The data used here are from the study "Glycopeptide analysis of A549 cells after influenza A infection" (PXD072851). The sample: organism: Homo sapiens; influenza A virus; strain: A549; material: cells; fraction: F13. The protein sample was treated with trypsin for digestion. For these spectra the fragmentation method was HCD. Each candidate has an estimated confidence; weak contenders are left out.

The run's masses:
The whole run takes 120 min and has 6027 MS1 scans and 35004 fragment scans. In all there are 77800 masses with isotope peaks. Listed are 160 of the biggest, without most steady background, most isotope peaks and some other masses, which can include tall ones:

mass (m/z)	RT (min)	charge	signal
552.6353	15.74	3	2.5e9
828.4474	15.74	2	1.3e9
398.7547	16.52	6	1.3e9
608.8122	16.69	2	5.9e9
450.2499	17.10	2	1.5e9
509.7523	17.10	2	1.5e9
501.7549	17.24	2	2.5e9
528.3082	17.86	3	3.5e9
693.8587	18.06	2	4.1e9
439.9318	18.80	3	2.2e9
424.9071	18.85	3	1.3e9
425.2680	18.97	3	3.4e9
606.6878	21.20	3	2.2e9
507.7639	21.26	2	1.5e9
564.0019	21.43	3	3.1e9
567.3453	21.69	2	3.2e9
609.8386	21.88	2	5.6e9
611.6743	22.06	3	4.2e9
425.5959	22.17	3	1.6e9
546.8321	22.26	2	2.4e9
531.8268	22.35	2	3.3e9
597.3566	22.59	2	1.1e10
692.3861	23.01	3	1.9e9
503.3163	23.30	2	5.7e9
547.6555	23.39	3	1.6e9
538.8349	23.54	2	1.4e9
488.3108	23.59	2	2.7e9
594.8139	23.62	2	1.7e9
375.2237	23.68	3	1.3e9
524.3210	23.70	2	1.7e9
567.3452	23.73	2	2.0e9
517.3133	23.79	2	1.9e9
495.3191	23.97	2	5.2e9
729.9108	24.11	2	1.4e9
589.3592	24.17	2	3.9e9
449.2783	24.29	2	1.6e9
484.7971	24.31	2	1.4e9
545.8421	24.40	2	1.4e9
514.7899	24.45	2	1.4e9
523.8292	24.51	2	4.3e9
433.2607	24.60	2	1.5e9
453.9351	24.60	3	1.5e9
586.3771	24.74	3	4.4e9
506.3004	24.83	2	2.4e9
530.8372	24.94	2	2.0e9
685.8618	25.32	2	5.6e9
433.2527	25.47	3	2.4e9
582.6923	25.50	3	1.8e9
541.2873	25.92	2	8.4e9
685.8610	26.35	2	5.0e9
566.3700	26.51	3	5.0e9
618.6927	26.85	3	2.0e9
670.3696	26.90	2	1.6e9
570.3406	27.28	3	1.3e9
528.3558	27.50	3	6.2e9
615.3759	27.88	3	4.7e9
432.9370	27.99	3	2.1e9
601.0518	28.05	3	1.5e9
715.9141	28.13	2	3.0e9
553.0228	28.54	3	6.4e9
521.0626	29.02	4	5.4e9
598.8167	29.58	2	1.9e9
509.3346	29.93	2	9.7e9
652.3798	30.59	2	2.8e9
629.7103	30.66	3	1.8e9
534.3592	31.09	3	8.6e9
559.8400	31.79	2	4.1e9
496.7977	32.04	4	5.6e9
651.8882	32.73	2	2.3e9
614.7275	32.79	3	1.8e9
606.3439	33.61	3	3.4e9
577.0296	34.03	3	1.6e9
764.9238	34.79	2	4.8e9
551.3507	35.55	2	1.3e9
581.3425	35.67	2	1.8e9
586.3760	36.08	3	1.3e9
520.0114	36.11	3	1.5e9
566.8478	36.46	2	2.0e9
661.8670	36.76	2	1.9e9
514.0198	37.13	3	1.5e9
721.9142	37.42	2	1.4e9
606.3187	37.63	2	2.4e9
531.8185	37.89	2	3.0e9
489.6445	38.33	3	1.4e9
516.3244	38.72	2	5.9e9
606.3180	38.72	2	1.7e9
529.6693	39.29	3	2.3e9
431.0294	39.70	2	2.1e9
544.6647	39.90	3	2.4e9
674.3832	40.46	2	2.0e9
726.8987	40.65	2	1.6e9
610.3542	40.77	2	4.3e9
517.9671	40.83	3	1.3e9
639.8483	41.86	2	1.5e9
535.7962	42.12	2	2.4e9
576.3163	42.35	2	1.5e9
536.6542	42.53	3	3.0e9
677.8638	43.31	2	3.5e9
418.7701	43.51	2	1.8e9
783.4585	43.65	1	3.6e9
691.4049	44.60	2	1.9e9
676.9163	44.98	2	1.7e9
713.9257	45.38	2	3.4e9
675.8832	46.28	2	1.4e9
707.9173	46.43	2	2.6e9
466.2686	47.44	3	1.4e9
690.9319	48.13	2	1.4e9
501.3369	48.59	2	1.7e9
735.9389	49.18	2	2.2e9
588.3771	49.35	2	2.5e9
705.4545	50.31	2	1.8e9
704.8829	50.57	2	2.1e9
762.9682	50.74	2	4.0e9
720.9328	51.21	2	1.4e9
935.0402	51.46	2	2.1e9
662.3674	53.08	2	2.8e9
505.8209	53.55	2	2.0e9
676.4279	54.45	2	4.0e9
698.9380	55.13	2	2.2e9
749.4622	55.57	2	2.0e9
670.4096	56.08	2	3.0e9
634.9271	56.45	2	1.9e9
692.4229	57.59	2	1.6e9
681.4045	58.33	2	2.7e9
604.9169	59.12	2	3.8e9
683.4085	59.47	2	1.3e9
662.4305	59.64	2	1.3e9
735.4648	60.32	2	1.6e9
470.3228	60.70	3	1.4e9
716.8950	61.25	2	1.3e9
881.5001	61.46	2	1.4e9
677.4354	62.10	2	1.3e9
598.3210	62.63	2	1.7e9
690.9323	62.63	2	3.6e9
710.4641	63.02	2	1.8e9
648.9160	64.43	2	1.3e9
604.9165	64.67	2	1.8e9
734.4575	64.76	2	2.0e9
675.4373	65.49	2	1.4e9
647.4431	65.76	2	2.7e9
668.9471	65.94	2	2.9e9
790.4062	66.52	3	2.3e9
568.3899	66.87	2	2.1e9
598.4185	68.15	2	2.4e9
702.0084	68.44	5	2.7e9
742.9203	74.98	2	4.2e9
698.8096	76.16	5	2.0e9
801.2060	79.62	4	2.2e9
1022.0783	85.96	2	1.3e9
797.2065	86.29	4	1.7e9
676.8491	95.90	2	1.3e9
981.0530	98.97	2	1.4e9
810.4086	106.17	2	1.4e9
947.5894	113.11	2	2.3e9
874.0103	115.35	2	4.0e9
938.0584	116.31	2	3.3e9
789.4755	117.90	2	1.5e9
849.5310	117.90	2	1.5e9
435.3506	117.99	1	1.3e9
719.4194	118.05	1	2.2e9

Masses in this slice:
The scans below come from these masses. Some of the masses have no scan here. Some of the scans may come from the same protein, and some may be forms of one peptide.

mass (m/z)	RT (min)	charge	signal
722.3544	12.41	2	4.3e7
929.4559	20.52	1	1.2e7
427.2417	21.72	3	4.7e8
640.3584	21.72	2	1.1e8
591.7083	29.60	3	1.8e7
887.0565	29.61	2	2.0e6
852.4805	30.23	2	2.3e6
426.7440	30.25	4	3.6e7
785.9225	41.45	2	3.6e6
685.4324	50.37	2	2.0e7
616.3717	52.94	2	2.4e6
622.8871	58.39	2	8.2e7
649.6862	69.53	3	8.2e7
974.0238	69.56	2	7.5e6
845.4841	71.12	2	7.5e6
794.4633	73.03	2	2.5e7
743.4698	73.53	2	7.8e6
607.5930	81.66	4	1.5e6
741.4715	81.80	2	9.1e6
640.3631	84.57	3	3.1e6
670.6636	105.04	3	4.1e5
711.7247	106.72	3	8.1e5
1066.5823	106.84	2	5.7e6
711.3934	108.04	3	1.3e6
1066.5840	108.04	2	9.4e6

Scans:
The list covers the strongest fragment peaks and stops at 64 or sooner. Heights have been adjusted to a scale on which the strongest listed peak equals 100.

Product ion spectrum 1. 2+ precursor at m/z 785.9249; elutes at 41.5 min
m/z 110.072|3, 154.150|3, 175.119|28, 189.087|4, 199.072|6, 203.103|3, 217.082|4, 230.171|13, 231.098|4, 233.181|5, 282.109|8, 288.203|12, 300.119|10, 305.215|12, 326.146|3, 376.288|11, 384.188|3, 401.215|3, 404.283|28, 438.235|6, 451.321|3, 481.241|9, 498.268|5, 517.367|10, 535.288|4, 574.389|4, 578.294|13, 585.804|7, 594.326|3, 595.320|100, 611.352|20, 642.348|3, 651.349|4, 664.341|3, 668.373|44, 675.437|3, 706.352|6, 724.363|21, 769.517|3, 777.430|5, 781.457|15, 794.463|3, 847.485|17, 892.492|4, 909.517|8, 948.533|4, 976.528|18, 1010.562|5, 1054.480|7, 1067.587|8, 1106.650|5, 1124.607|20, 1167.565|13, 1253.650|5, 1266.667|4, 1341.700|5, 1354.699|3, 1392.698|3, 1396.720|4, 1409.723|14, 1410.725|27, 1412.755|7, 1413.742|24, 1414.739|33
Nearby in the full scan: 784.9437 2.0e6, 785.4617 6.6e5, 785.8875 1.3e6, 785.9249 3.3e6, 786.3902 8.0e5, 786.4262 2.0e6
Fragment assignments: 175.119 is y(1)+, 305.215 is whole tag, 376.288 is a(1)+, 384.188 is y(3)-NH3+, 401.215 is y(3)+, 404.283 is b(1)+, 481.241 is y(4)-NH3+, 498.268 is y(4)+, 517.367 is b(2)+, 574.389 is b(3)+, 578.294 is y(5)-NH3+, 595.320 is y(5)+, 675.437 is b(4)+, 706.352 is y(6)-H2O+, 724.363 is y(6)+, 847.485 is b(6)+, 948.533 is a(7)+, 976.528 is b(7)+, 1054.480 is y(10)+, 1167.565 is y(11)+, 1396.720 is b(11)+
Proposed peptide: [TMTpro]-VLGTGDEPPPER
Probability: 99%
From: Myoferlin (MYOF, Q9NZM1)

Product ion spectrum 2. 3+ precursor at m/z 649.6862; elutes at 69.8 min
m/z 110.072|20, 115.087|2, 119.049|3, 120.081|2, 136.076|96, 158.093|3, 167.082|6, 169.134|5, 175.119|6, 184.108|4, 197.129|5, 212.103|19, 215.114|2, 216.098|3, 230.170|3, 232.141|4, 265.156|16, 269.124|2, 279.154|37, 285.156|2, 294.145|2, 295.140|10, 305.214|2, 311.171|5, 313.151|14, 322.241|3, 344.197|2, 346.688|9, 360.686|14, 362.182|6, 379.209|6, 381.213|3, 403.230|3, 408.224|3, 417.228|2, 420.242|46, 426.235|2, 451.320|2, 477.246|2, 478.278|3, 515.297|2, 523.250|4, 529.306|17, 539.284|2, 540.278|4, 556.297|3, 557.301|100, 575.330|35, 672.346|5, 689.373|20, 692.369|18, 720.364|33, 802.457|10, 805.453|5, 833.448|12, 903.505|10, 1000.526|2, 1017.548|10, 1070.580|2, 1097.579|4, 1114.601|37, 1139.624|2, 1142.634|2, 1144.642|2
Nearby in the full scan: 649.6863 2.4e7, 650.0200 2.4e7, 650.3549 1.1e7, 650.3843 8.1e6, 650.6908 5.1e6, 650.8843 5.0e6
Fragment assignments: 110.072 is imm H, 120.081 is imm F, 136.076 is imm Y, 158.093 is y(1)-NH3+, 169.134 is int. PV-CO, 175.119 is y(1)+, 184.108 is int. PN-CO, 197.129 is int. PV, 212.103 is int. PN, 215.114 is y(2)-NH3+, 216.098 is int. NT, 232.141 is y(2)+, 279.154 is b(2)++, 295.140 is int. PNT-H2O, 305.214 is whole tag, 311.171 is int. NPV, 313.151 is int. PNT, 344.197 is int. PVF, 360.686 is b(3)++, 362.182 is y(3)-NH3+, 379.209 is y(3)+, 408.224 is b(4)-H2O++, 417.228 is b(4)++, 420.242 is b(1)+, 426.235 is int. IPNT, 478.278 is y(4)+, 529.306 is a(2)+, 540.278 is int. PNTLN, 557.301 is b(2)+, 575.330 is y(5)+, 672.346 is y(6)-NH3+, 689.373 is y(6)+, 692.369 is a(3)+, 720.364 is b(3)+, 802.457 is y(7)+, 805.453 is a(4)+, 833.448 is b(4)+, 903.505 is y(8)+, 1000.526 is y(9)-NH3+, 1017.548 is y(9)+, 1097.579 is y(10)-NH3+, 1114.601 is y(10)+
Proposed peptide: [TMTpro]-DHYIPNTLNPVFGR
Probability: 99%
From: Myoferlin (MYOF, Q9NZM1)

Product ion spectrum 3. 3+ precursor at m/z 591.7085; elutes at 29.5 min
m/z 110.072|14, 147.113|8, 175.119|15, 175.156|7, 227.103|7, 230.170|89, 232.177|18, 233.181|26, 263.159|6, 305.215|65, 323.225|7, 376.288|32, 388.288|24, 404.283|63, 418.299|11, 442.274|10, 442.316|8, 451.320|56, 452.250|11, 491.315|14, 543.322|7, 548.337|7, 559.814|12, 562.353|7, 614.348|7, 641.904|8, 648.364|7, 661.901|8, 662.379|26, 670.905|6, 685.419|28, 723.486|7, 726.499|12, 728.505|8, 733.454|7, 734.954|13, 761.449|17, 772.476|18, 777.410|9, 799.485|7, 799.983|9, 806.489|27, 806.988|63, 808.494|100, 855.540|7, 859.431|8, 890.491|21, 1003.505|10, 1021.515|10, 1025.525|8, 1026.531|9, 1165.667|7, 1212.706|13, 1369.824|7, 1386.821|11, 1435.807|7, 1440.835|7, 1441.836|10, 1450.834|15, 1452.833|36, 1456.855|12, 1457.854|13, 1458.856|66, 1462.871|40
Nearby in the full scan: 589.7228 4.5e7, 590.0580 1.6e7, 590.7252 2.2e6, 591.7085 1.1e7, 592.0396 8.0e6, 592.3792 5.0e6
Fragment assignments: 305.215 is whole tag, 376.288 is a(1)+, 404.283 is b(1)+, 442.316 is y(2)++, 451.320 is y(1)+, 491.315 is b(2)+, 548.337 is b(3)+, 641.904 is y(6)++, 661.901 is b(7)++, 662.379 is b(4)+, 685.419 is y(7)++, 733.454 is a(5)+, 761.449 is b(5)+, 890.491 is b(6)+, 1369.824 is y(7)+
Proposed peptide: [TMTpro]-VSGNVEK[TMTpro]K[TMTpro]
Probability: 99%
From: Exportin-2 (CSE1L, P55060)

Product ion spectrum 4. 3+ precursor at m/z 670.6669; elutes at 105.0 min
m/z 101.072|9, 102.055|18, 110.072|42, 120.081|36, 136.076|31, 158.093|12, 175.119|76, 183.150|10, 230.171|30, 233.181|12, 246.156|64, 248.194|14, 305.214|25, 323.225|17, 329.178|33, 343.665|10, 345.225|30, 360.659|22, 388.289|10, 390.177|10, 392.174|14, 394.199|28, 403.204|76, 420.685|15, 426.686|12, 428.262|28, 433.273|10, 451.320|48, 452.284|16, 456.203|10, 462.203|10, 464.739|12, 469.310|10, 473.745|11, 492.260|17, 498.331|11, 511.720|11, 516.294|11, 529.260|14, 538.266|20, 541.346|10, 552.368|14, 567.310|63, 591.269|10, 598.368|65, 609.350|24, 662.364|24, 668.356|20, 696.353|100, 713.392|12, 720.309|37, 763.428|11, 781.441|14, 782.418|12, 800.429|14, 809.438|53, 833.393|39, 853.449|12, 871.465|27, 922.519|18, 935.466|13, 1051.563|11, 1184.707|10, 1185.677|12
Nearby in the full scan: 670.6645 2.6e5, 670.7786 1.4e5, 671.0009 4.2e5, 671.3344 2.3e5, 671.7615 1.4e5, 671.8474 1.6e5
Fragment assignments: 102.055 is imm E, 120.081 is imm F, 158.093 is y(1)-NH3+, 175.119 is y(1)+, 246.156 is y(2)+, 305.214 is whole tag, 345.225 is y(3)+, 428.262 is y(4)-CH4SO+, 452.284 is b(1)+, 492.260 is y(4)+, 541.346 is y(5)-CH4SO+, 591.269 is b(2)+, 598.368 is y(6)-CH4SO+, 662.364 is y(6)+, 713.392 is y(7)-CH4SO+, 720.309 is b(3)+, 800.429 is y(8)-CH4SO+, 833.393 is b(4)+, 871.465 is y(9)-CH4SO+, 935.466 is y(9)+
Proposed peptide: [TMTpro]-FDEILEASDGIM[Oxidation]VAR + an aluminium ion in place of three protons (+23.958 Da) (site open)
Probability: 90%
From: Pyruvate kinase PKM (PKM, P14618)

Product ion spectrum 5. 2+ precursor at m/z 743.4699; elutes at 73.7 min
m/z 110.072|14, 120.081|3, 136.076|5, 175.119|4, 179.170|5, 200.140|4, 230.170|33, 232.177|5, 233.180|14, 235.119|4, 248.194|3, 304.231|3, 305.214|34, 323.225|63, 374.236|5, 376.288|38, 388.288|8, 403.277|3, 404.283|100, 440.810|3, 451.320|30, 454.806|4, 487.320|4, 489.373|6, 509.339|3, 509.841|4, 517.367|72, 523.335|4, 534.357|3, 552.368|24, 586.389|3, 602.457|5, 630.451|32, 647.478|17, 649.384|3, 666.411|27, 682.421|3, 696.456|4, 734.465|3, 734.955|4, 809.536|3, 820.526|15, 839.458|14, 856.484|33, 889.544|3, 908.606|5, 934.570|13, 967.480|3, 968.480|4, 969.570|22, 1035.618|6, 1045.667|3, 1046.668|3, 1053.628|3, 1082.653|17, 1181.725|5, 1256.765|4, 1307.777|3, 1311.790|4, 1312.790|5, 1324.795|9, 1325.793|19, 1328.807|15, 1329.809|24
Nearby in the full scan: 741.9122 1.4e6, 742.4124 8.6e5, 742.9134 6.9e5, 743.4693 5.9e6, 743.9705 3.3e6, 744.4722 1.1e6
Fragment assignments: 305.214 is whole tag, 376.288 is a(1)+, 404.283 is b(1)+, 451.320 is y(1)+, 489.373 is a(2)+, 517.367 is b(2)+, 534.357 is y(2)-H2O+, 552.368 is y(2)+, 602.457 is a(3)+, 630.451 is b(3)+, 649.384 is y(3)-NH3+, 666.411 is y(3)+, 734.465 is parent-H2O++, 734.955 is parent-NH3++, 820.526 is b(4)+, 839.458 is y(4)-NH3+, 856.484 is y(4)+, 934.570 is b(5)+, 969.570 is y(5)+, 1035.618 is b(6)+, 1082.653 is y(6)+
Proposed peptide: [TMTpro]-VIIW[Trp->Kynurenin]NTK[TMTpro]
Probability: 90%
From: Myoferlin (MYOF, Q9NZM1)

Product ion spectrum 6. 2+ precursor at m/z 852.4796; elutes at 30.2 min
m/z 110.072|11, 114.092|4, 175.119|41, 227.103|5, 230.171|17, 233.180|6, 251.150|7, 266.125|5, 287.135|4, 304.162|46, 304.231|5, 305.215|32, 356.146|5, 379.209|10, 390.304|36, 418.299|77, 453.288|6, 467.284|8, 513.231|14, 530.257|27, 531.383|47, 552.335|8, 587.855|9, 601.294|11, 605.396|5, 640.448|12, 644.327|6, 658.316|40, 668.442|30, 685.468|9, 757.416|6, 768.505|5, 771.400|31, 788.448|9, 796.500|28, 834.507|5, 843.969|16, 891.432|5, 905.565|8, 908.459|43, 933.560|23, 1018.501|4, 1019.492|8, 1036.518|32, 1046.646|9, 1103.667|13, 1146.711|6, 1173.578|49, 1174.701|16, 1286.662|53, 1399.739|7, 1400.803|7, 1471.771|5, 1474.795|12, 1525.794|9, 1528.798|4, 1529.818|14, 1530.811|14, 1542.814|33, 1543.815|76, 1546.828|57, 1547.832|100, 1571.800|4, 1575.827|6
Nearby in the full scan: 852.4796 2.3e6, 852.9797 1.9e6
Fragment assignments: 110.072 is imm H, 175.119 is y(1)+, 227.103 is int. PE, 251.150 is int. LH, 266.125 is int. HQ, 287.135 is y(2)-NH3+, 304.162 is y(2)+, 305.215 is whole tag, 356.146 is int. PEE, 379.209 is int. LHQ, 390.304 is a(1)+, 418.299 is b(1)+, 513.231 is y(4)-NH3+, 530.257 is y(4)+, 531.383 is b(2)+, 552.335 is b(7)++, 587.855 is b(8)++, 601.294 is y(5)+, 640.448 is a(3)+, 658.316 is y(6)+, 668.442 is b(3)+, 768.505 is a(4)+, 771.400 is y(7)+, 796.500 is b(4)+, 843.969 is parent-NH3++, 891.432 is y(8)-NH3+, 905.565 is a(5)+, 908.459 is y(8)+, 933.560 is b(5)+, 1018.501 is y(9)-H2O+, 1019.492 is y(9)-NH3+, 1036.518 is y(9)+, 1046.646 is b(6)+, 1103.667 is b(7)+, 1146.711 is a(8)+, 1173.578 is y(10)+, 1174.701 is b(8)+, 1286.662 is y(11)+, 1400.803 is b(10)+
Proposed peptide: [TMTpro]-ILHQHLGAPEER
Probability: 99%
From: Myoferlin (MYOF, Q9NZM1)

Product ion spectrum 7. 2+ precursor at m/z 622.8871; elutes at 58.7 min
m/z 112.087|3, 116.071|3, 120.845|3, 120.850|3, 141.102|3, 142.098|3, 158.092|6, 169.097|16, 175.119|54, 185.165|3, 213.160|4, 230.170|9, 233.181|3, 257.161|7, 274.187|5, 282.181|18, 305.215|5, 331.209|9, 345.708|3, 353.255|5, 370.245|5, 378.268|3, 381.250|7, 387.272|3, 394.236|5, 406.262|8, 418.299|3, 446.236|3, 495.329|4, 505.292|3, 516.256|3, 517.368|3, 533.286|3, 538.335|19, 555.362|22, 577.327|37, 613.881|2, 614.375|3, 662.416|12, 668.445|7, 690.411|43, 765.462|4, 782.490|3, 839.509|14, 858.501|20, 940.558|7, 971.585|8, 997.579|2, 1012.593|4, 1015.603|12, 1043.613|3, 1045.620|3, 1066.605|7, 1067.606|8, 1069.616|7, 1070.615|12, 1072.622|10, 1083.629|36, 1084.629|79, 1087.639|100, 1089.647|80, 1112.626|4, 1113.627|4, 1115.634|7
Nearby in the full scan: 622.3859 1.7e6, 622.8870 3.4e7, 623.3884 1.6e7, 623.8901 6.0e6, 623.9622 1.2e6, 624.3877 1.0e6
Fragment assignments: 112.087 is imm R-NH3, 158.092 is y(1)-NH3+, 175.119 is y(1)+, 257.161 is y(2)-NH3+, 274.187 is y(2)+, 282.181 is int. IPA, 305.215 is whole tag, 370.245 is y(3)-NH3+, 378.268 is a(1)+, 381.250 is int. PALV, 387.272 is y(3)+, 406.262 is b(1)+, 538.335 is y(5)-NH3+, 555.362 is y(5)+, 577.327 is b(3)+, 613.881 is parent-H2O++, 614.375 is parent-NH3++, 662.416 is a(4)+, 668.445 is y(6)+, 690.411 is b(4)+, 765.462 is y(7)-NH3+, 782.490 is y(7)+, 839.509 is y(8)+, 858.501 is b(6)+, 971.585 is b(7)+
Proposed peptide: [TMTpro]-TGNIPALVR
Probability: 99%
From: Exportin-2 (CSE1L, P55060)

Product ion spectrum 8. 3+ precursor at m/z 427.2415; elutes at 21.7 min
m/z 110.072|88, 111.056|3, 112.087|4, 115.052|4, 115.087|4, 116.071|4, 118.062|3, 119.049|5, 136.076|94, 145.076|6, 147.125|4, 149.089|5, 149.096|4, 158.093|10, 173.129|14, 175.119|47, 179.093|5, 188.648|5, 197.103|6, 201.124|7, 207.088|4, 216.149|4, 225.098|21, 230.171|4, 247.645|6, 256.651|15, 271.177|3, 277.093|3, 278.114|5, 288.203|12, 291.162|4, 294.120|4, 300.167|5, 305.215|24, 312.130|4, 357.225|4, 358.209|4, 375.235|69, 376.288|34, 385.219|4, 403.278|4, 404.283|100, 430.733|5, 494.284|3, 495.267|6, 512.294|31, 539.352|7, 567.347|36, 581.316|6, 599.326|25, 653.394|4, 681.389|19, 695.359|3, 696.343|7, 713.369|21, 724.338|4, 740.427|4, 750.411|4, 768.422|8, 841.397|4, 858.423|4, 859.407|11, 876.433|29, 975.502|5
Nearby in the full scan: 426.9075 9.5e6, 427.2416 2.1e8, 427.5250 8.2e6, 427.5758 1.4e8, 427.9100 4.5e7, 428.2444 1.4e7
Fragment assignments: 110.072 is imm H, 112.087 is imm R-NH3, 136.076 is imm Y, 158.093 is y(1)-NH3+, 173.129 is int. SL-CO, 175.119 is y(1)+, 197.103 is int. SH-CO, 201.124 is int. SL, 207.088 is int. SH-H2O, 225.098 is int. SH, 247.645 is y(4)-H2O++, 256.651 is y(4)++, 271.177 is y(2)-NH3+, 278.114 is int. YN, 288.203 is y(2)+, 291.162 is y(5)-H2O++, 294.120 is int. SHS-H2O, 300.167 is y(5)++, 305.215 is whole tag, 312.130 is int. SHS, 357.225 is y(3)-H2O+, 358.209 is y(3)-NH3+, 375.235 is y(3)+, 376.288 is a(1)+, 404.283 is b(1)+, 494.284 is y(4)-H2O+, 495.267 is y(4)-NH3+, 512.294 is y(4)+, 539.352 is a(2)+, 567.347 is b(2)+, 581.316 is y(5)-H2O+, 599.326 is y(5)+, 653.394 is a(3)+, 681.389 is b(3)+, 695.359 is y(6)-H2O+, 696.343 is y(6)-NH3+, 713.369 is y(6)+, 740.427 is a(4)+, 750.411 is b(4)-H2O+, 768.422 is b(4)+, 858.423 is y(7)-H2O+, 859.407 is y(7)-NH3+, 876.433 is y(7)+
Proposed peptide: [TMTpro]-VYNSHSLR
Probability: 99%
From: Myoferlin (MYOF, Q9NZM1)

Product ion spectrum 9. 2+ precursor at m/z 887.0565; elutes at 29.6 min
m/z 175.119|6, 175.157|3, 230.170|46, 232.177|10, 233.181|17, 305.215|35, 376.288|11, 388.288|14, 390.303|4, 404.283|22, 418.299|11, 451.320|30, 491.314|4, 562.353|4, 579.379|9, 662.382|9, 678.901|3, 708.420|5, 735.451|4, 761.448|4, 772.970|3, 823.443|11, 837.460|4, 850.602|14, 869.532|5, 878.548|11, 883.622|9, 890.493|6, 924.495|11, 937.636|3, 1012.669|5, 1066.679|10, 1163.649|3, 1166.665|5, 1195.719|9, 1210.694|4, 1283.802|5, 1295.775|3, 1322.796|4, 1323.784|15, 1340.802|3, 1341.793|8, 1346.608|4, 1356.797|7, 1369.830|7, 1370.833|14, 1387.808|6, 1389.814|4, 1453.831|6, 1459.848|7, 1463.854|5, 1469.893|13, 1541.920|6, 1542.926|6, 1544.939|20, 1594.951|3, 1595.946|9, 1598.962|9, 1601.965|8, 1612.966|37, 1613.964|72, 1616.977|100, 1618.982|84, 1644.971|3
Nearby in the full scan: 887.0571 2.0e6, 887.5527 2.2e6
The same neutral mass as scan 3, at another charge and at about the same time. The peaks in common include scan 3's b(1)+, b(2)+, b(4)+, b(5)+, b(6)+, y(1)+ and y(7)+.
Fragment assignments: 305.215 is whole tag, 376.288 is a(1)+, 404.283 is b(1)+, 451.320 is y(1)+, 491.314 is b(2)+, 662.382 is b(4)+, 761.448 is b(5)+, 878.548 is parent-NH3++, 883.622 is y(2)+, 890.493 is b(6)+, 1012.669 is y(3)+, 1322.796 is b(7)+, 1369.830 is y(7)+
Proposed peptide: [TMTpro]-VSGNVEK[TMTpro]K[TMTpro]
Probability: 90%
From: Exportin-2 (CSE1L, P55060)

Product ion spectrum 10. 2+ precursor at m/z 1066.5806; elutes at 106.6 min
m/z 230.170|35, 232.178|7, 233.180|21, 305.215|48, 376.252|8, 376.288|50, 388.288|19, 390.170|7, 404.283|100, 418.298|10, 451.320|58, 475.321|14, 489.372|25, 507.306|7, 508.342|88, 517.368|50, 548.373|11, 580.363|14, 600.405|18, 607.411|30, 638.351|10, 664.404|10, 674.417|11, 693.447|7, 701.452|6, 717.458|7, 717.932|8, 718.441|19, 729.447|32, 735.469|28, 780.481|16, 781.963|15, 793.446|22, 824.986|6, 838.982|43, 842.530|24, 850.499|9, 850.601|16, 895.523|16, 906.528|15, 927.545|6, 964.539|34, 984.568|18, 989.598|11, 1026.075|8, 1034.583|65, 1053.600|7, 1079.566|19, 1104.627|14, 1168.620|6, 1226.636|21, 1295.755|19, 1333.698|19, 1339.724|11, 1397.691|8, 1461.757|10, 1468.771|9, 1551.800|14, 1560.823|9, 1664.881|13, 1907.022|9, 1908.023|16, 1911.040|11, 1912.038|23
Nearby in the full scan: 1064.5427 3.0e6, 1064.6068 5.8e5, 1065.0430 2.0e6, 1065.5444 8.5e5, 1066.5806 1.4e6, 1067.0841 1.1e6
Fragment assignments: 305.215 is whole tag, 376.288 is a(1)+, 390.170 is int. IM[Oxidation]E, 404.283 is b(1)+, 451.320 is y(1)+, 489.372 is a(2)+, 508.342 is y(2)+, 517.368 is b(2)+, 600.405 is b(3)-CH4SO+, 607.411 is y(3)+, 664.404 is b(3)+, 717.458 is y(4)-H2O+, 718.441 is y(4)-NH3+, 729.447 is b(4)-CH4SO+, 735.469 is y(4)+, 793.446 is b(4)+, 842.530 is b(5)-CH4SO+, 850.499 is y(5)+, 906.528 is b(5)+, 964.539 is y(6)+, 989.598 is b(6)-CH4SO+, 1034.583 is parent-CH4SO++, 1053.600 is b(6)+, 1079.566 is y(7)+, 1104.627 is b(7)-CH4SO+, 1168.620 is b(7)+, 1226.636 is y(8)+, 1333.698 is b(9)-CH4SO+, 1339.724 is y(9)+, 1397.691 is b(9)+, 1461.757 is b(10)-CH4SO+, 1468.771 is y(10)+, 1551.800 is y(11)-CH4SO+, 1560.823 is b(11)-CH4SO+, 1664.881 is y(12)-CH4SO+
Proposed peptide: [TMTpro]-VIM[Oxidation]ELFDNDQVGK[TMTpro]
Probability: 99%
From: Myoferlin (MYOF, Q9NZM1)

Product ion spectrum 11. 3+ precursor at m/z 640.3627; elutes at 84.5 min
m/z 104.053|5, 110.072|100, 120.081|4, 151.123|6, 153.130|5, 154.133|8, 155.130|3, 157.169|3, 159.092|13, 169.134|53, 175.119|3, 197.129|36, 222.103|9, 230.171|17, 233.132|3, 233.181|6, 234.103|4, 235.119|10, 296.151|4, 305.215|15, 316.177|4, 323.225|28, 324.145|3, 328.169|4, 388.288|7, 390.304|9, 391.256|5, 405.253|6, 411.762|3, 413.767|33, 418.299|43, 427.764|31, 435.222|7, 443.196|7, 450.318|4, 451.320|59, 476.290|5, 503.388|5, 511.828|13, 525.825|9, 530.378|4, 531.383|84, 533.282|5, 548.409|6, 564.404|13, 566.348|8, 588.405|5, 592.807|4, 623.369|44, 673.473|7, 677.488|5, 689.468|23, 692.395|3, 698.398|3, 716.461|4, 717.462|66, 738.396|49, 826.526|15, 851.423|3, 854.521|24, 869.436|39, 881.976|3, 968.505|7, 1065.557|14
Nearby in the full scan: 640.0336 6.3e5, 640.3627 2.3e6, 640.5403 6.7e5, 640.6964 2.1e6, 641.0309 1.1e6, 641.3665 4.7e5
Fragment assignments: 104.053 is imm M, 110.072 is imm H, 159.092 is imm W, 169.134 is int. PV-CO, 197.129 is int. PV, 235.119 is int. HP, 296.151 is int. WH-CO, 305.215 is whole tag, 324.145 is int. WH, 328.169 is int. PVM, 390.304 is a(1)+, 418.299 is b(1)+, 427.764 is b(4)++, 435.222 is y(5)++, 443.196 is int. PVMN[Deamidated], 451.320 is y(1)+, 476.290 is b(5)++, 503.388 is a(2)+, 525.825 is b(6)++, 531.383 is b(2)+, 533.282 is y(7)++, 566.348 is y(2)+, 592.807 is y(8)-H2O++, 623.369 is y(3)+, 689.468 is a(3)+, 717.462 is b(3)+, 738.396 is y(4)+, 826.526 is a(4)+, 851.423 is y(5)-H2O+, 854.521 is b(4)+, 869.436 is y(5)+, 968.505 is y(6)+, 1065.557 is y(7)+
Proposed peptide: [TMTpro]-LLWHPVMN[Deamidated]GDK[TMTpro]
Probability: 99%
From: Myoferlin (MYOF, Q9NZM1)

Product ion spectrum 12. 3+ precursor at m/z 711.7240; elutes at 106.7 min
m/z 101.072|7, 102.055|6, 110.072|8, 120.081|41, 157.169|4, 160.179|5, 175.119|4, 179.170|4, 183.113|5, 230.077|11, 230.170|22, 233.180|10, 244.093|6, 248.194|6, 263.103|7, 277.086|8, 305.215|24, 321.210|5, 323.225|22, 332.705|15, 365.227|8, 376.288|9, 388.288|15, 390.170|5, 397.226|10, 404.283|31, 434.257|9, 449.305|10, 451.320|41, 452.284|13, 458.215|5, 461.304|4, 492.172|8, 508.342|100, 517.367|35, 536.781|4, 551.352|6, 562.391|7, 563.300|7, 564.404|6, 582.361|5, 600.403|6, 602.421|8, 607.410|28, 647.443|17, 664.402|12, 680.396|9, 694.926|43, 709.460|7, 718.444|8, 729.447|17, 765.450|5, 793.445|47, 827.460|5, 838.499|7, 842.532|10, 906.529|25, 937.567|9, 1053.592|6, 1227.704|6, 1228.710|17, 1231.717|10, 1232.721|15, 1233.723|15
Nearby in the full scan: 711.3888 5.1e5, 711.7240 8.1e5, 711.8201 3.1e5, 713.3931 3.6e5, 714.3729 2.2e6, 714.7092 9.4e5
Fragment assignments: 101.072 is imm Q, 102.055 is imm E, 120.081 is imm F, 230.077 is int. DN, 244.093 is int. DQ, 263.103 is int. FD, 277.086 is int. M[Oxidation]E, 305.215 is whole tag, 376.288 is a(1)+, 390.170 is int. IM[Oxidation]E, 404.283 is b(1)+, 451.320 is y(1)+, 492.172 is int. FDND, 508.342 is y(2)+, 517.367 is b(2)+, 600.403 is b(3)-CH4SO+, 607.410 is y(3)+, 664.402 is b(3)+, 718.444 is y(4)-NH3+, 729.447 is b(4)-CH4SO+, 765.450 is a(4)+, 793.445 is b(4)+, 842.532 is b(5)-CH4SO+, 906.529 is b(5)+, 1053.592 is b(6)+
Proposed peptide: [TMTpro]-VIM[Oxidation]ELFDNDQVGK[TMTpro] at M+1
Probability: 95%
From: Myoferlin (MYOF, Q9NZM1)

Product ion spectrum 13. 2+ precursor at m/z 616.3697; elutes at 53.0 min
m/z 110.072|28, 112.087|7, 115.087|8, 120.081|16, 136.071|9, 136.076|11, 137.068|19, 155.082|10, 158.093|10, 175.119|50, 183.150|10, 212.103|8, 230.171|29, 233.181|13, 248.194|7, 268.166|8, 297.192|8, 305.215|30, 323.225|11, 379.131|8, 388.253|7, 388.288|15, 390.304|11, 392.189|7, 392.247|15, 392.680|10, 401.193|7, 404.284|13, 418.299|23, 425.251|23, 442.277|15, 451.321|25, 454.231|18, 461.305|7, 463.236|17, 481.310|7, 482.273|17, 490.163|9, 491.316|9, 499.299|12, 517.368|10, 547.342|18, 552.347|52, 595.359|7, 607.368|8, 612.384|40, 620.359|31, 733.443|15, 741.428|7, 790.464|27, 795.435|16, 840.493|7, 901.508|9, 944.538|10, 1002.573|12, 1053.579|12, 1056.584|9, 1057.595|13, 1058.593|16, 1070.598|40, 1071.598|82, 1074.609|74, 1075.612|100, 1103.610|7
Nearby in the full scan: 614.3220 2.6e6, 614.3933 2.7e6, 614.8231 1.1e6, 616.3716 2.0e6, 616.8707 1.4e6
Fragment assignments: 112.087 is imm R-NH3, 158.093 is y(1)-NH3+, 175.119 is y(1)+, 212.103 is int. GPG, 268.166 is int. LGP, 305.215 is whole tag, 392.247 is b(1)+, 425.251 is y(4)-NH3+, 442.277 is y(4)+, 482.273 is y(5)-NH3+, 491.316 is b(2)+, 499.299 is y(5)+, 595.359 is y(6)-NH3+, 607.368 is parent-H2O++, 612.384 is y(6)+, 620.359 is b(3)+, 733.443 is b(4)+, 741.428 is y(7)+, 790.464 is b(5)+, 840.493 is y(8)+, 944.538 is b(7)+
Proposed peptide: [TMTpro]-SVELGPGLR
Probability: 99%
From: Kinesin-like protein KIFC3 (KIFC3, Q9BVG8)

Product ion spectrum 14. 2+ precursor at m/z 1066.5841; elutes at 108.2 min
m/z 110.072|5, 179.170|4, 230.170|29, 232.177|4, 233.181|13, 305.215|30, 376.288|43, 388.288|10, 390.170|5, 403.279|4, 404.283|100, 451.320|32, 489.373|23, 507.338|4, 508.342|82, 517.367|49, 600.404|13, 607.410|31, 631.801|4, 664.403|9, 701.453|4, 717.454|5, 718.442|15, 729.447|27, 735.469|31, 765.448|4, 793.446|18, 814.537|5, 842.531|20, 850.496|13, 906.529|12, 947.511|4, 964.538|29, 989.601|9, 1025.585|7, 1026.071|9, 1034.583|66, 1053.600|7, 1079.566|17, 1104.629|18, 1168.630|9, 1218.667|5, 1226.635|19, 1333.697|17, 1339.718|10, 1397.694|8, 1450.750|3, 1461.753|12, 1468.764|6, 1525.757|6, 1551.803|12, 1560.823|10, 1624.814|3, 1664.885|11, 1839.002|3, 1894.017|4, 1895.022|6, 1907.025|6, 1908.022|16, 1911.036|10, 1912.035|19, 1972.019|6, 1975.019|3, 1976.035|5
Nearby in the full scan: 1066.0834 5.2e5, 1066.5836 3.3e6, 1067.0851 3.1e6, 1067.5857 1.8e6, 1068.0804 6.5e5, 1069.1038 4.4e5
Same precursor as scan 10, but 2 min later. Shared peaks include scan 10's y(3)+, y(4)+, y(5)+, y(6)+, y(7)+, y(8)+, y(9)+ and y(10)+.
Fragment assignments: 305.215 is whole tag, 376.288 is a(1)+, 390.170 is int. IM[Oxidation]E, 404.283 is b(1)+, 451.320 is y(1)+, 489.373 is a(2)+, 508.342 is y(2)+, 517.367 is b(2)+, 600.404 is b(3)-CH4SO+, 607.410 is y(3)+, 664.403 is b(3)+, 717.454 is y(4)-H2O+, 718.442 is y(4)-NH3+, 729.447 is b(4)-CH4SO+, 735.469 is y(4)+, 765.448 is a(4)+, 793.446 is b(4)+, 842.531 is b(5)-CH4SO+, 850.496 is y(5)+, 906.529 is b(5)+, 947.511 is y(6)-NH3+, 964.538 is y(6)+, 989.601 is b(6)-CH4SO+, 1034.583 is parent-CH4SO++, 1053.600 is b(6)+, 1079.566 is y(7)+, 1104.629 is b(7)-CH4SO+, 1168.630 is b(7)+, 1218.667 is b(8)-CH4SO+, 1226.635 is y(8)+, 1333.697 is b(9)-CH4SO+, 1339.718 is y(9)+, 1397.694 is b(9)+, 1450.750 is y(10)-H2O+, 1461.753 is b(10)-CH4SO+, 1468.764 is y(10)+, 1525.757 is b(10)+, 1551.803 is y(11)-CH4SO+, 1560.823 is b(11)-CH4SO+, 1624.814 is b(11)+, 1664.885 is y(12)-CH4SO+
Proposed peptide: [TMTpro]-VIM[Oxidation]ELFDNDQVGK[TMTpro]
Probability: 99%
From: Myoferlin (MYOF, Q9NZM1)

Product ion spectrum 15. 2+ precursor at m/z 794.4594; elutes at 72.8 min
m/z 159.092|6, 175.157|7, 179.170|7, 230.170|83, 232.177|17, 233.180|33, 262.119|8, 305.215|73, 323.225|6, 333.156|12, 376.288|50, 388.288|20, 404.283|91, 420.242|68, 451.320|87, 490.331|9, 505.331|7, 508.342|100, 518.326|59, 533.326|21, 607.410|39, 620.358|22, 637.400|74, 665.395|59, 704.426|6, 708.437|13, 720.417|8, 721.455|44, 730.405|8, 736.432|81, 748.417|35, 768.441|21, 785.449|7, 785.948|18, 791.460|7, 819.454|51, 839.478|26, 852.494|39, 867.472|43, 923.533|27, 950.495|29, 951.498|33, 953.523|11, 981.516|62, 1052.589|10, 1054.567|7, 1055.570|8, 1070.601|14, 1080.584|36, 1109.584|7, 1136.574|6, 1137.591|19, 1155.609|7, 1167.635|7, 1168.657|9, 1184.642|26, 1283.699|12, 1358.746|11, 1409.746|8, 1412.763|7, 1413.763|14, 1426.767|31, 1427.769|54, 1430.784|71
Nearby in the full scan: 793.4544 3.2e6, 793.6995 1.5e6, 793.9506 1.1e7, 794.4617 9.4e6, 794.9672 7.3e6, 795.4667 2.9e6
Fragment assignments: 262.119 is int. NF, 305.215 is whole tag, 333.156 is int. NFA, 376.288 is a(1)+, 404.283 is b(1)+, 451.320 is y(1)+, 490.331 is a(2)+, 508.342 is y(2)+, 518.326 is b(2)+, 607.410 is y(3)+, 637.400 is a(3)+, 665.395 is b(3)+, 704.426 is y(4)-NH3+, 708.437 is a(4)+, 721.455 is y(4)+, 736.432 is b(4)+, 785.948 is parent-NH3++, 839.478 is a(5)+, 852.494 is y(5)+, 867.472 is b(5)+, 923.533 is y(6)+, 953.523 is a(6)+, 981.516 is b(6)+, 1052.589 is a(7)+, 1070.601 is y(7)+, 1080.584 is b(7)+, 1184.642 is y(8)+
Proposed peptide: [TMTpro]-VNFAMNVGK[TMTpro]
Probability: 90%
From: Pyruvate kinase PKM (PKM, P14618)

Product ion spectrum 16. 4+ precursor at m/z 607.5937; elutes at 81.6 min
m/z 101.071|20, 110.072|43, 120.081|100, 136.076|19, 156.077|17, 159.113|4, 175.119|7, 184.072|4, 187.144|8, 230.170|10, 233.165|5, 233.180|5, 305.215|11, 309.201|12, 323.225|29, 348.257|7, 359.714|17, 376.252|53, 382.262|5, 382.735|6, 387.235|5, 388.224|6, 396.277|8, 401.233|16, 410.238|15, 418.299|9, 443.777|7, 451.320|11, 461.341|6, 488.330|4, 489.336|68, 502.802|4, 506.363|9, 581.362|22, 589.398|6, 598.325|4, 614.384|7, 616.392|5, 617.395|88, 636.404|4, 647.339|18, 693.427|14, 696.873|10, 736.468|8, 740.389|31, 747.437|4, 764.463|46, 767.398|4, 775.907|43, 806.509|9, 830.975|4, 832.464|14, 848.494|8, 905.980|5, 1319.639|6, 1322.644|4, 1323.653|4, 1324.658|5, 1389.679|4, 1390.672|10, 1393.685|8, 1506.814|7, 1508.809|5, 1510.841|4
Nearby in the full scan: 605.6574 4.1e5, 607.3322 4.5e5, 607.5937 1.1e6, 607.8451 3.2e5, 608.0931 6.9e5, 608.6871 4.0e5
Fragment assignments: 101.071 is imm Q, 110.072 is imm H, 120.081 is imm F, 136.076 is imm Y, 305.215 is whole tag, 348.257 is a(1)+, 376.252 is b(1)+, 451.320 is y(1)+, 461.341 is a(2)+, 489.336 is b(2)+, 502.802 is y(5)++, 589.398 is a(3)+, 614.384 is y(2)+, 617.395 is b(3)+, 647.339 is y(7)++, 696.873 is y(8)++, 736.468 is a(4)+, 740.389 is y(9)++, 747.437 is b(4)-NH3+, 764.463 is b(4)+, 767.398 is y(10)-NH3++, 775.907 is y(10)++, 848.494 is y(4)+, 905.980 is y(12)++
Proposed peptide: [TMTpro]-AIQFLASVC[Carbamidomethyl]ERPHYK[TMTpro]
Probability: 99%
From: Exportin-2 (CSE1L, P55060)

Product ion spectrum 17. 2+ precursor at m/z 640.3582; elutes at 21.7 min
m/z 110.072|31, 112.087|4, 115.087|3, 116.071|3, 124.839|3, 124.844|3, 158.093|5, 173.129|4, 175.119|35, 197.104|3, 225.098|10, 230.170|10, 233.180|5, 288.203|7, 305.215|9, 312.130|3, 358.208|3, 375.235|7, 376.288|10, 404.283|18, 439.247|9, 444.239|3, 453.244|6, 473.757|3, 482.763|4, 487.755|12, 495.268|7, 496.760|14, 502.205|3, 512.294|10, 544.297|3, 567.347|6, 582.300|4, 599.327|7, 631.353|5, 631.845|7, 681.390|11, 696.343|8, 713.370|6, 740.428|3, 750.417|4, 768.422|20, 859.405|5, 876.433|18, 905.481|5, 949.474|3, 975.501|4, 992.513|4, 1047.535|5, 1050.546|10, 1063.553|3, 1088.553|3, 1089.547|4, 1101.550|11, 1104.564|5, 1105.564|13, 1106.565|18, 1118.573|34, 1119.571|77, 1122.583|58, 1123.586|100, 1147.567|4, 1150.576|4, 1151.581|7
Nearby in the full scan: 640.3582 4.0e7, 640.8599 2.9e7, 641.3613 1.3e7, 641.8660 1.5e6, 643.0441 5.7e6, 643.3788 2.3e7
Same neutral mass as scan 8, at another charge and at about the same time. The peaks in common include that scan's b(4)+, y(1)+, y(2)+, y(3)+, y(4)+, y(5)+, y(6)+ and y(7)+.
Fragment assignments: 110.072 is imm H, 112.087 is imm R-NH3, 158.093 is y(1)-NH3+, 175.119 is y(1)+, 288.203 is y(2)+, 305.215 is whole tag, 312.130 is int. SHS, 358.208 is y(3)-NH3+, 375.235 is y(3)+, 376.288 is a(1)+, 404.283 is b(1)+, 444.239 is b(5)-H2O++, 453.244 is b(5)++, 487.755 is b(6)-H2O++, 495.268 is y(4)-NH3+, 496.760 is b(6)++, 502.205 is int. YNSH, 512.294 is y(4)+, 544.297 is b(7)-H2O++, 567.347 is b(2)+, 582.300 is y(5)-NH3+, 599.327 is y(5)+, 631.353 is parent-H2O++, 631.845 is parent-NH3++, 681.390 is b(3)+, 696.343 is y(6)-NH3+, 713.370 is y(6)+, 740.428 is a(4)+, 750.417 is b(4)-H2O+, 768.422 is b(4)+, 859.405 is y(7)-NH3+, 876.433 is y(7)+, 905.481 is b(5)+, 992.513 is b(6)+
Proposed peptide: [TMTpro]-VYNSHSLR
Probability: 99%
From: Myoferlin (MYOF, Q9NZM1)

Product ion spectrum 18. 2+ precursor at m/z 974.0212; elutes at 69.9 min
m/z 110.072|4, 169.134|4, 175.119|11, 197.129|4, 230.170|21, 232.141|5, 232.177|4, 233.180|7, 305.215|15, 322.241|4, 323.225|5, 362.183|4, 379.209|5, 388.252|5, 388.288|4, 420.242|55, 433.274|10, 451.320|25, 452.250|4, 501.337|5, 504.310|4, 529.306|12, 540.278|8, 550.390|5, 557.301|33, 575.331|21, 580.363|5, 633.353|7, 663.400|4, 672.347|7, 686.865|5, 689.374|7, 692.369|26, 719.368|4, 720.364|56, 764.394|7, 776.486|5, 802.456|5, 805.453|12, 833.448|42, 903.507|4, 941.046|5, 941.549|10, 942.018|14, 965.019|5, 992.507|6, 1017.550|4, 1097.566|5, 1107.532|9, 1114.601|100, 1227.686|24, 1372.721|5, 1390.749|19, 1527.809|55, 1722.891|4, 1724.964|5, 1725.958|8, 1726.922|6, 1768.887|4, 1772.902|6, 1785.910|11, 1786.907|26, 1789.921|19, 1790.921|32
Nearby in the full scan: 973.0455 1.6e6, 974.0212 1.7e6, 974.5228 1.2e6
The same neutral mass as scan 2, in a different charge state and at about the same time. Recurring here: scan 2's y(2)+, y(3)+, y(5)+, y(6)+, y(7)+, y(8)+, y(9)+ and y(10)+.
Fragment assignments: 110.072 is imm H, 169.134 is int. PV-CO, 175.119 is y(1)+, 197.129 is int. PV, 232.141 is y(2)+, 305.215 is whole tag, 362.183 is y(3)-NH3+, 379.209 is y(3)+, 420.242 is b(1)+, 529.306 is a(2)+, 540.278 is int. PNTLN, 557.301 is b(2)+, 575.331 is y(5)+, 672.347 is y(6)-NH3+, 686.865 is b(9)++, 689.374 is y(6)+, 692.369 is a(3)+, 720.364 is b(3)+, 802.456 is y(7)+, 805.453 is a(4)+, 833.448 is b(4)+, 903.507 is y(8)+, 965.019 is parent-H2O++, 1017.550 is y(9)+, 1097.566 is y(10)-NH3+, 1114.601 is y(10)+, 1227.686 is y(11)+, 1372.721 is b(9)+, 1390.749 is y(12)+, 1527.809 is y(13)+
Proposed peptide: [TMTpro]-DHYIPNTLNPVFGR
Probability: 99%
From: Myoferlin (MYOF, Q9NZM1)

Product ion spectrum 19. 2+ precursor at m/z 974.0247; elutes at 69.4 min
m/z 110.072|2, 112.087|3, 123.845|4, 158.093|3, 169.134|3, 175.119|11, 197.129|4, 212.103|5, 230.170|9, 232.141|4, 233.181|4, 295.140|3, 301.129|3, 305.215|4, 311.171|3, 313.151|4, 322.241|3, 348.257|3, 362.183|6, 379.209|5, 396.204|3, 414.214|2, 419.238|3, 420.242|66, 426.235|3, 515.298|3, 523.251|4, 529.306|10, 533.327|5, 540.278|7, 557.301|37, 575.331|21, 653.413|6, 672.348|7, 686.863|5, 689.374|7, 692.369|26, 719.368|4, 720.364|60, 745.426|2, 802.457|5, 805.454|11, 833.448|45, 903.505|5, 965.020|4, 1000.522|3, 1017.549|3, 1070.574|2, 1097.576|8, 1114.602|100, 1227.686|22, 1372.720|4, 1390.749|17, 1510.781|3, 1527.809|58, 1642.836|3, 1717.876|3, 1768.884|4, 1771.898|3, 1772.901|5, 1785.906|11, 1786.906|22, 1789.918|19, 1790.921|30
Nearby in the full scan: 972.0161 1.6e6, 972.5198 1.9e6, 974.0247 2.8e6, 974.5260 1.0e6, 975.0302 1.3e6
Same neutral mass as scan 2, in a different charge state and at about the same time. The peaks in common include scan 2's y(2)+, y(3)+, y(5)+, y(6)+, y(7)+, y(8)+, y(9)+ and y(10)+.
Fragment assignments: 110.072 is imm H, 112.087 is imm R-NH3, 158.093 is y(1)-NH3+, 169.134 is int. PV-CO, 175.119 is y(1)+, 197.129 is int. PV, 212.103 is int. PN, 232.141 is y(2)+, 295.140 is int. PNT-H2O, 301.129 is int. HY, 305.215 is whole tag, 311.171 is int. NPV, 313.151 is int. PNT, 362.183 is y(3)-NH3+, 379.209 is y(3)+, 414.214 is int. HYI, 420.242 is b(1)+, 426.235 is int. IPNT, 529.306 is a(2)+, 540.278 is int. PNTLN, 557.301 is b(2)+, 575.331 is y(5)+, 672.348 is y(6)-NH3+, 686.863 is b(9)++, 689.374 is y(6)+, 692.369 is a(3)+, 720.364 is b(3)+, 802.457 is y(7)+, 805.454 is a(4)+, 833.448 is b(4)+, 903.505 is y(8)+, 965.020 is parent-H2O++, 1000.522 is y(9)-NH3+, 1017.549 is y(9)+, 1097.576 is y(10)-NH3+, 1114.602 is y(10)+, 1227.686 is y(11)+, 1372.720 is b(9)+, 1390.749 is y(12)+, 1510.781 is y(13)-NH3+, 1527.809 is y(13)+
Proposed peptide: [TMTpro]-DHYIPNTLNPVFGR
Probability: 99%
From: Myoferlin (MYOF, Q9NZM1)

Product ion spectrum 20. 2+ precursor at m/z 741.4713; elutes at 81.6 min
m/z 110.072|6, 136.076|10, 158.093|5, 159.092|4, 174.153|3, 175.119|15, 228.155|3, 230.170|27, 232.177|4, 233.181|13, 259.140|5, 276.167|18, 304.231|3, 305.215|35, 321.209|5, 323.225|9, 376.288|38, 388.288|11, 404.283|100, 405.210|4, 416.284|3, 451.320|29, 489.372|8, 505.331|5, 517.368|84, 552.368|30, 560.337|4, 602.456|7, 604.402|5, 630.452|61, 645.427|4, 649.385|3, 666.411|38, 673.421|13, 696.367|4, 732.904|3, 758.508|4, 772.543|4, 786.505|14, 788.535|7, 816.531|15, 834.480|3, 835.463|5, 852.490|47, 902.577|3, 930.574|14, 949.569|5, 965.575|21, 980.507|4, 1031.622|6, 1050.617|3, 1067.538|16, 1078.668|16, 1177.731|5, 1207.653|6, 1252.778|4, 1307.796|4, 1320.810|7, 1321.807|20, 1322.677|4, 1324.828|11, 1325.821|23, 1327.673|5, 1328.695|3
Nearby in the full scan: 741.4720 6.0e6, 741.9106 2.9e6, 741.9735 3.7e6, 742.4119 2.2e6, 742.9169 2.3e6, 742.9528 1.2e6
Relative to scan 5, the neutral mass is about 4.00 Da lighter. The peaks in common include that scan's b(1)+, b(2)+, b(3)+, y(1)+, y(2)+ and y(3)+. Moved by the same mass: scan 5's b(4)+ to 816.531, b(5)+ to 930.574, b(6)+ to 1031.622, y(4)+ to 852.490, y(5)+ to 965.575.
Fragment assignments: 159.092 is imm W, 305.215 is whole tag, 376.288 is a(1)+, 404.283 is b(1)+, 451.320 is y(1)+, 489.372 is a(2)+, 517.368 is b(2)+, 552.368 is y(2)+, 602.456 is a(3)+, 630.452 is b(3)+, 649.385 is y(3)-NH3+, 666.411 is y(3)+, 788.535 is a(4)+, 816.531 is b(4)+, 834.480 is y(4)-H2O+, 835.463 is y(4)-NH3+, 852.490 is y(4)+, 902.577 is a(5)+, 930.574 is b(5)+, 965.575 is y(5)+, 1031.622 is b(6)+, 1078.668 is y(6)+
Proposed peptide: [TMTpro]-VIIWNTK[TMTpro]
Probability: 99%
From: Myoferlin (MYOF, Q9NZM1)

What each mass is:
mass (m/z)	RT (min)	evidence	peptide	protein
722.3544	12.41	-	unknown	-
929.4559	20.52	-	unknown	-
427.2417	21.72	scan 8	[TMTpro]-VYNSHSLR	MYOF
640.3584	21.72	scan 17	[TMTpro]-VYNSHSLR	MYOF
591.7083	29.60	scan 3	[TMTpro]-VSGNVEK[TMTpro]K[TMTpro]	CSE1L
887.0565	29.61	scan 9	[TMTpro]-VSGNVEK[TMTpro]K[TMTpro]	CSE1L
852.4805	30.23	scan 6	[TMTpro]-ILHQHLGAPEER	MYOF
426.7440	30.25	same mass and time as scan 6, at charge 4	[TMTpro]-ILHQHLGAPEER	MYOF
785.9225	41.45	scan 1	[TMTpro]-VLGTGDEPPPER	MYOF
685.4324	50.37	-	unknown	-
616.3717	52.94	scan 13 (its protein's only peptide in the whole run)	[TMTpro]-SVELGPGLR	KIFC3 (rests on one peptide)
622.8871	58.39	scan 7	[TMTpro]-TGNIPALVR	CSE1L
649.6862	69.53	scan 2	[TMTpro]-DHYIPNTLNPVFGR	MYOF
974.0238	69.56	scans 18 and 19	[TMTpro]-DHYIPNTLNPVFGR	MYOF
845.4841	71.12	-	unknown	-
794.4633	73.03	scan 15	[TMTpro]-VNFAMNVGK[TMTpro]	PKM
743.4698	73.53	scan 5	[TMTpro]-VIIW[Trp->Kynurenin]NTK[TMTpro]	MYOF
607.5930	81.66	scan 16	[TMTpro]-AIQFLASVC[Carbamidomethyl]ERPHYK[TMTpro]	CSE1L
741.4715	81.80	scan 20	[TMTpro]-VIIWNTK[TMTpro]	MYOF
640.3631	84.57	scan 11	[TMTpro]-LLWHPVMN[Deamidated]GDK[TMTpro]	MYOF
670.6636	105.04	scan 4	[TMTpro]-FDEILEASDGIM[Oxidation]VAR plus an aluminium ion in place of three protons (+23.958 Da), site not determined	PKM
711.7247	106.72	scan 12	[TMTpro]-VIM[Oxidation]ELFDNDQVGK[TMTpro] at M+1	MYOF
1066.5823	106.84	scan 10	[TMTpro]-VIM[Oxidation]ELFDNDQVGK[TMTpro]	MYOF
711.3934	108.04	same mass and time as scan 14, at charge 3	[TMTpro]-VIM[Oxidation]ELFDNDQVGK[TMTpro]	MYOF
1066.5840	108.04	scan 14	[TMTpro]-VIM[Oxidation]ELFDNDQVGK[TMTpro]	MYOF

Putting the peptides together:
- Scans 1, 2, 5, 6, 8, 10, 11, 12, 14, 17, 18, 19 and 20: 7 peptides of Myoferlin (MYOF, Q9NZM1). These scans cover residues 265-272, 322-333, 1211-1223, 1248-1258, 1591-1604, 1715-1726 and 1792-1798 of its 2061 residues.
- Scans 3, 7, 9 and 16: 3 peptides of Exportin-2 (CSE1L, P55060). These scans cover residues 317-331, 698-706 and 833-840 of its 971 residues.
- Scans 4 and 15: 2 peptides of Pyruvate kinase PKM (PKM, P14618). These scans cover residues 280-294 and 490-498 of its 531 residues.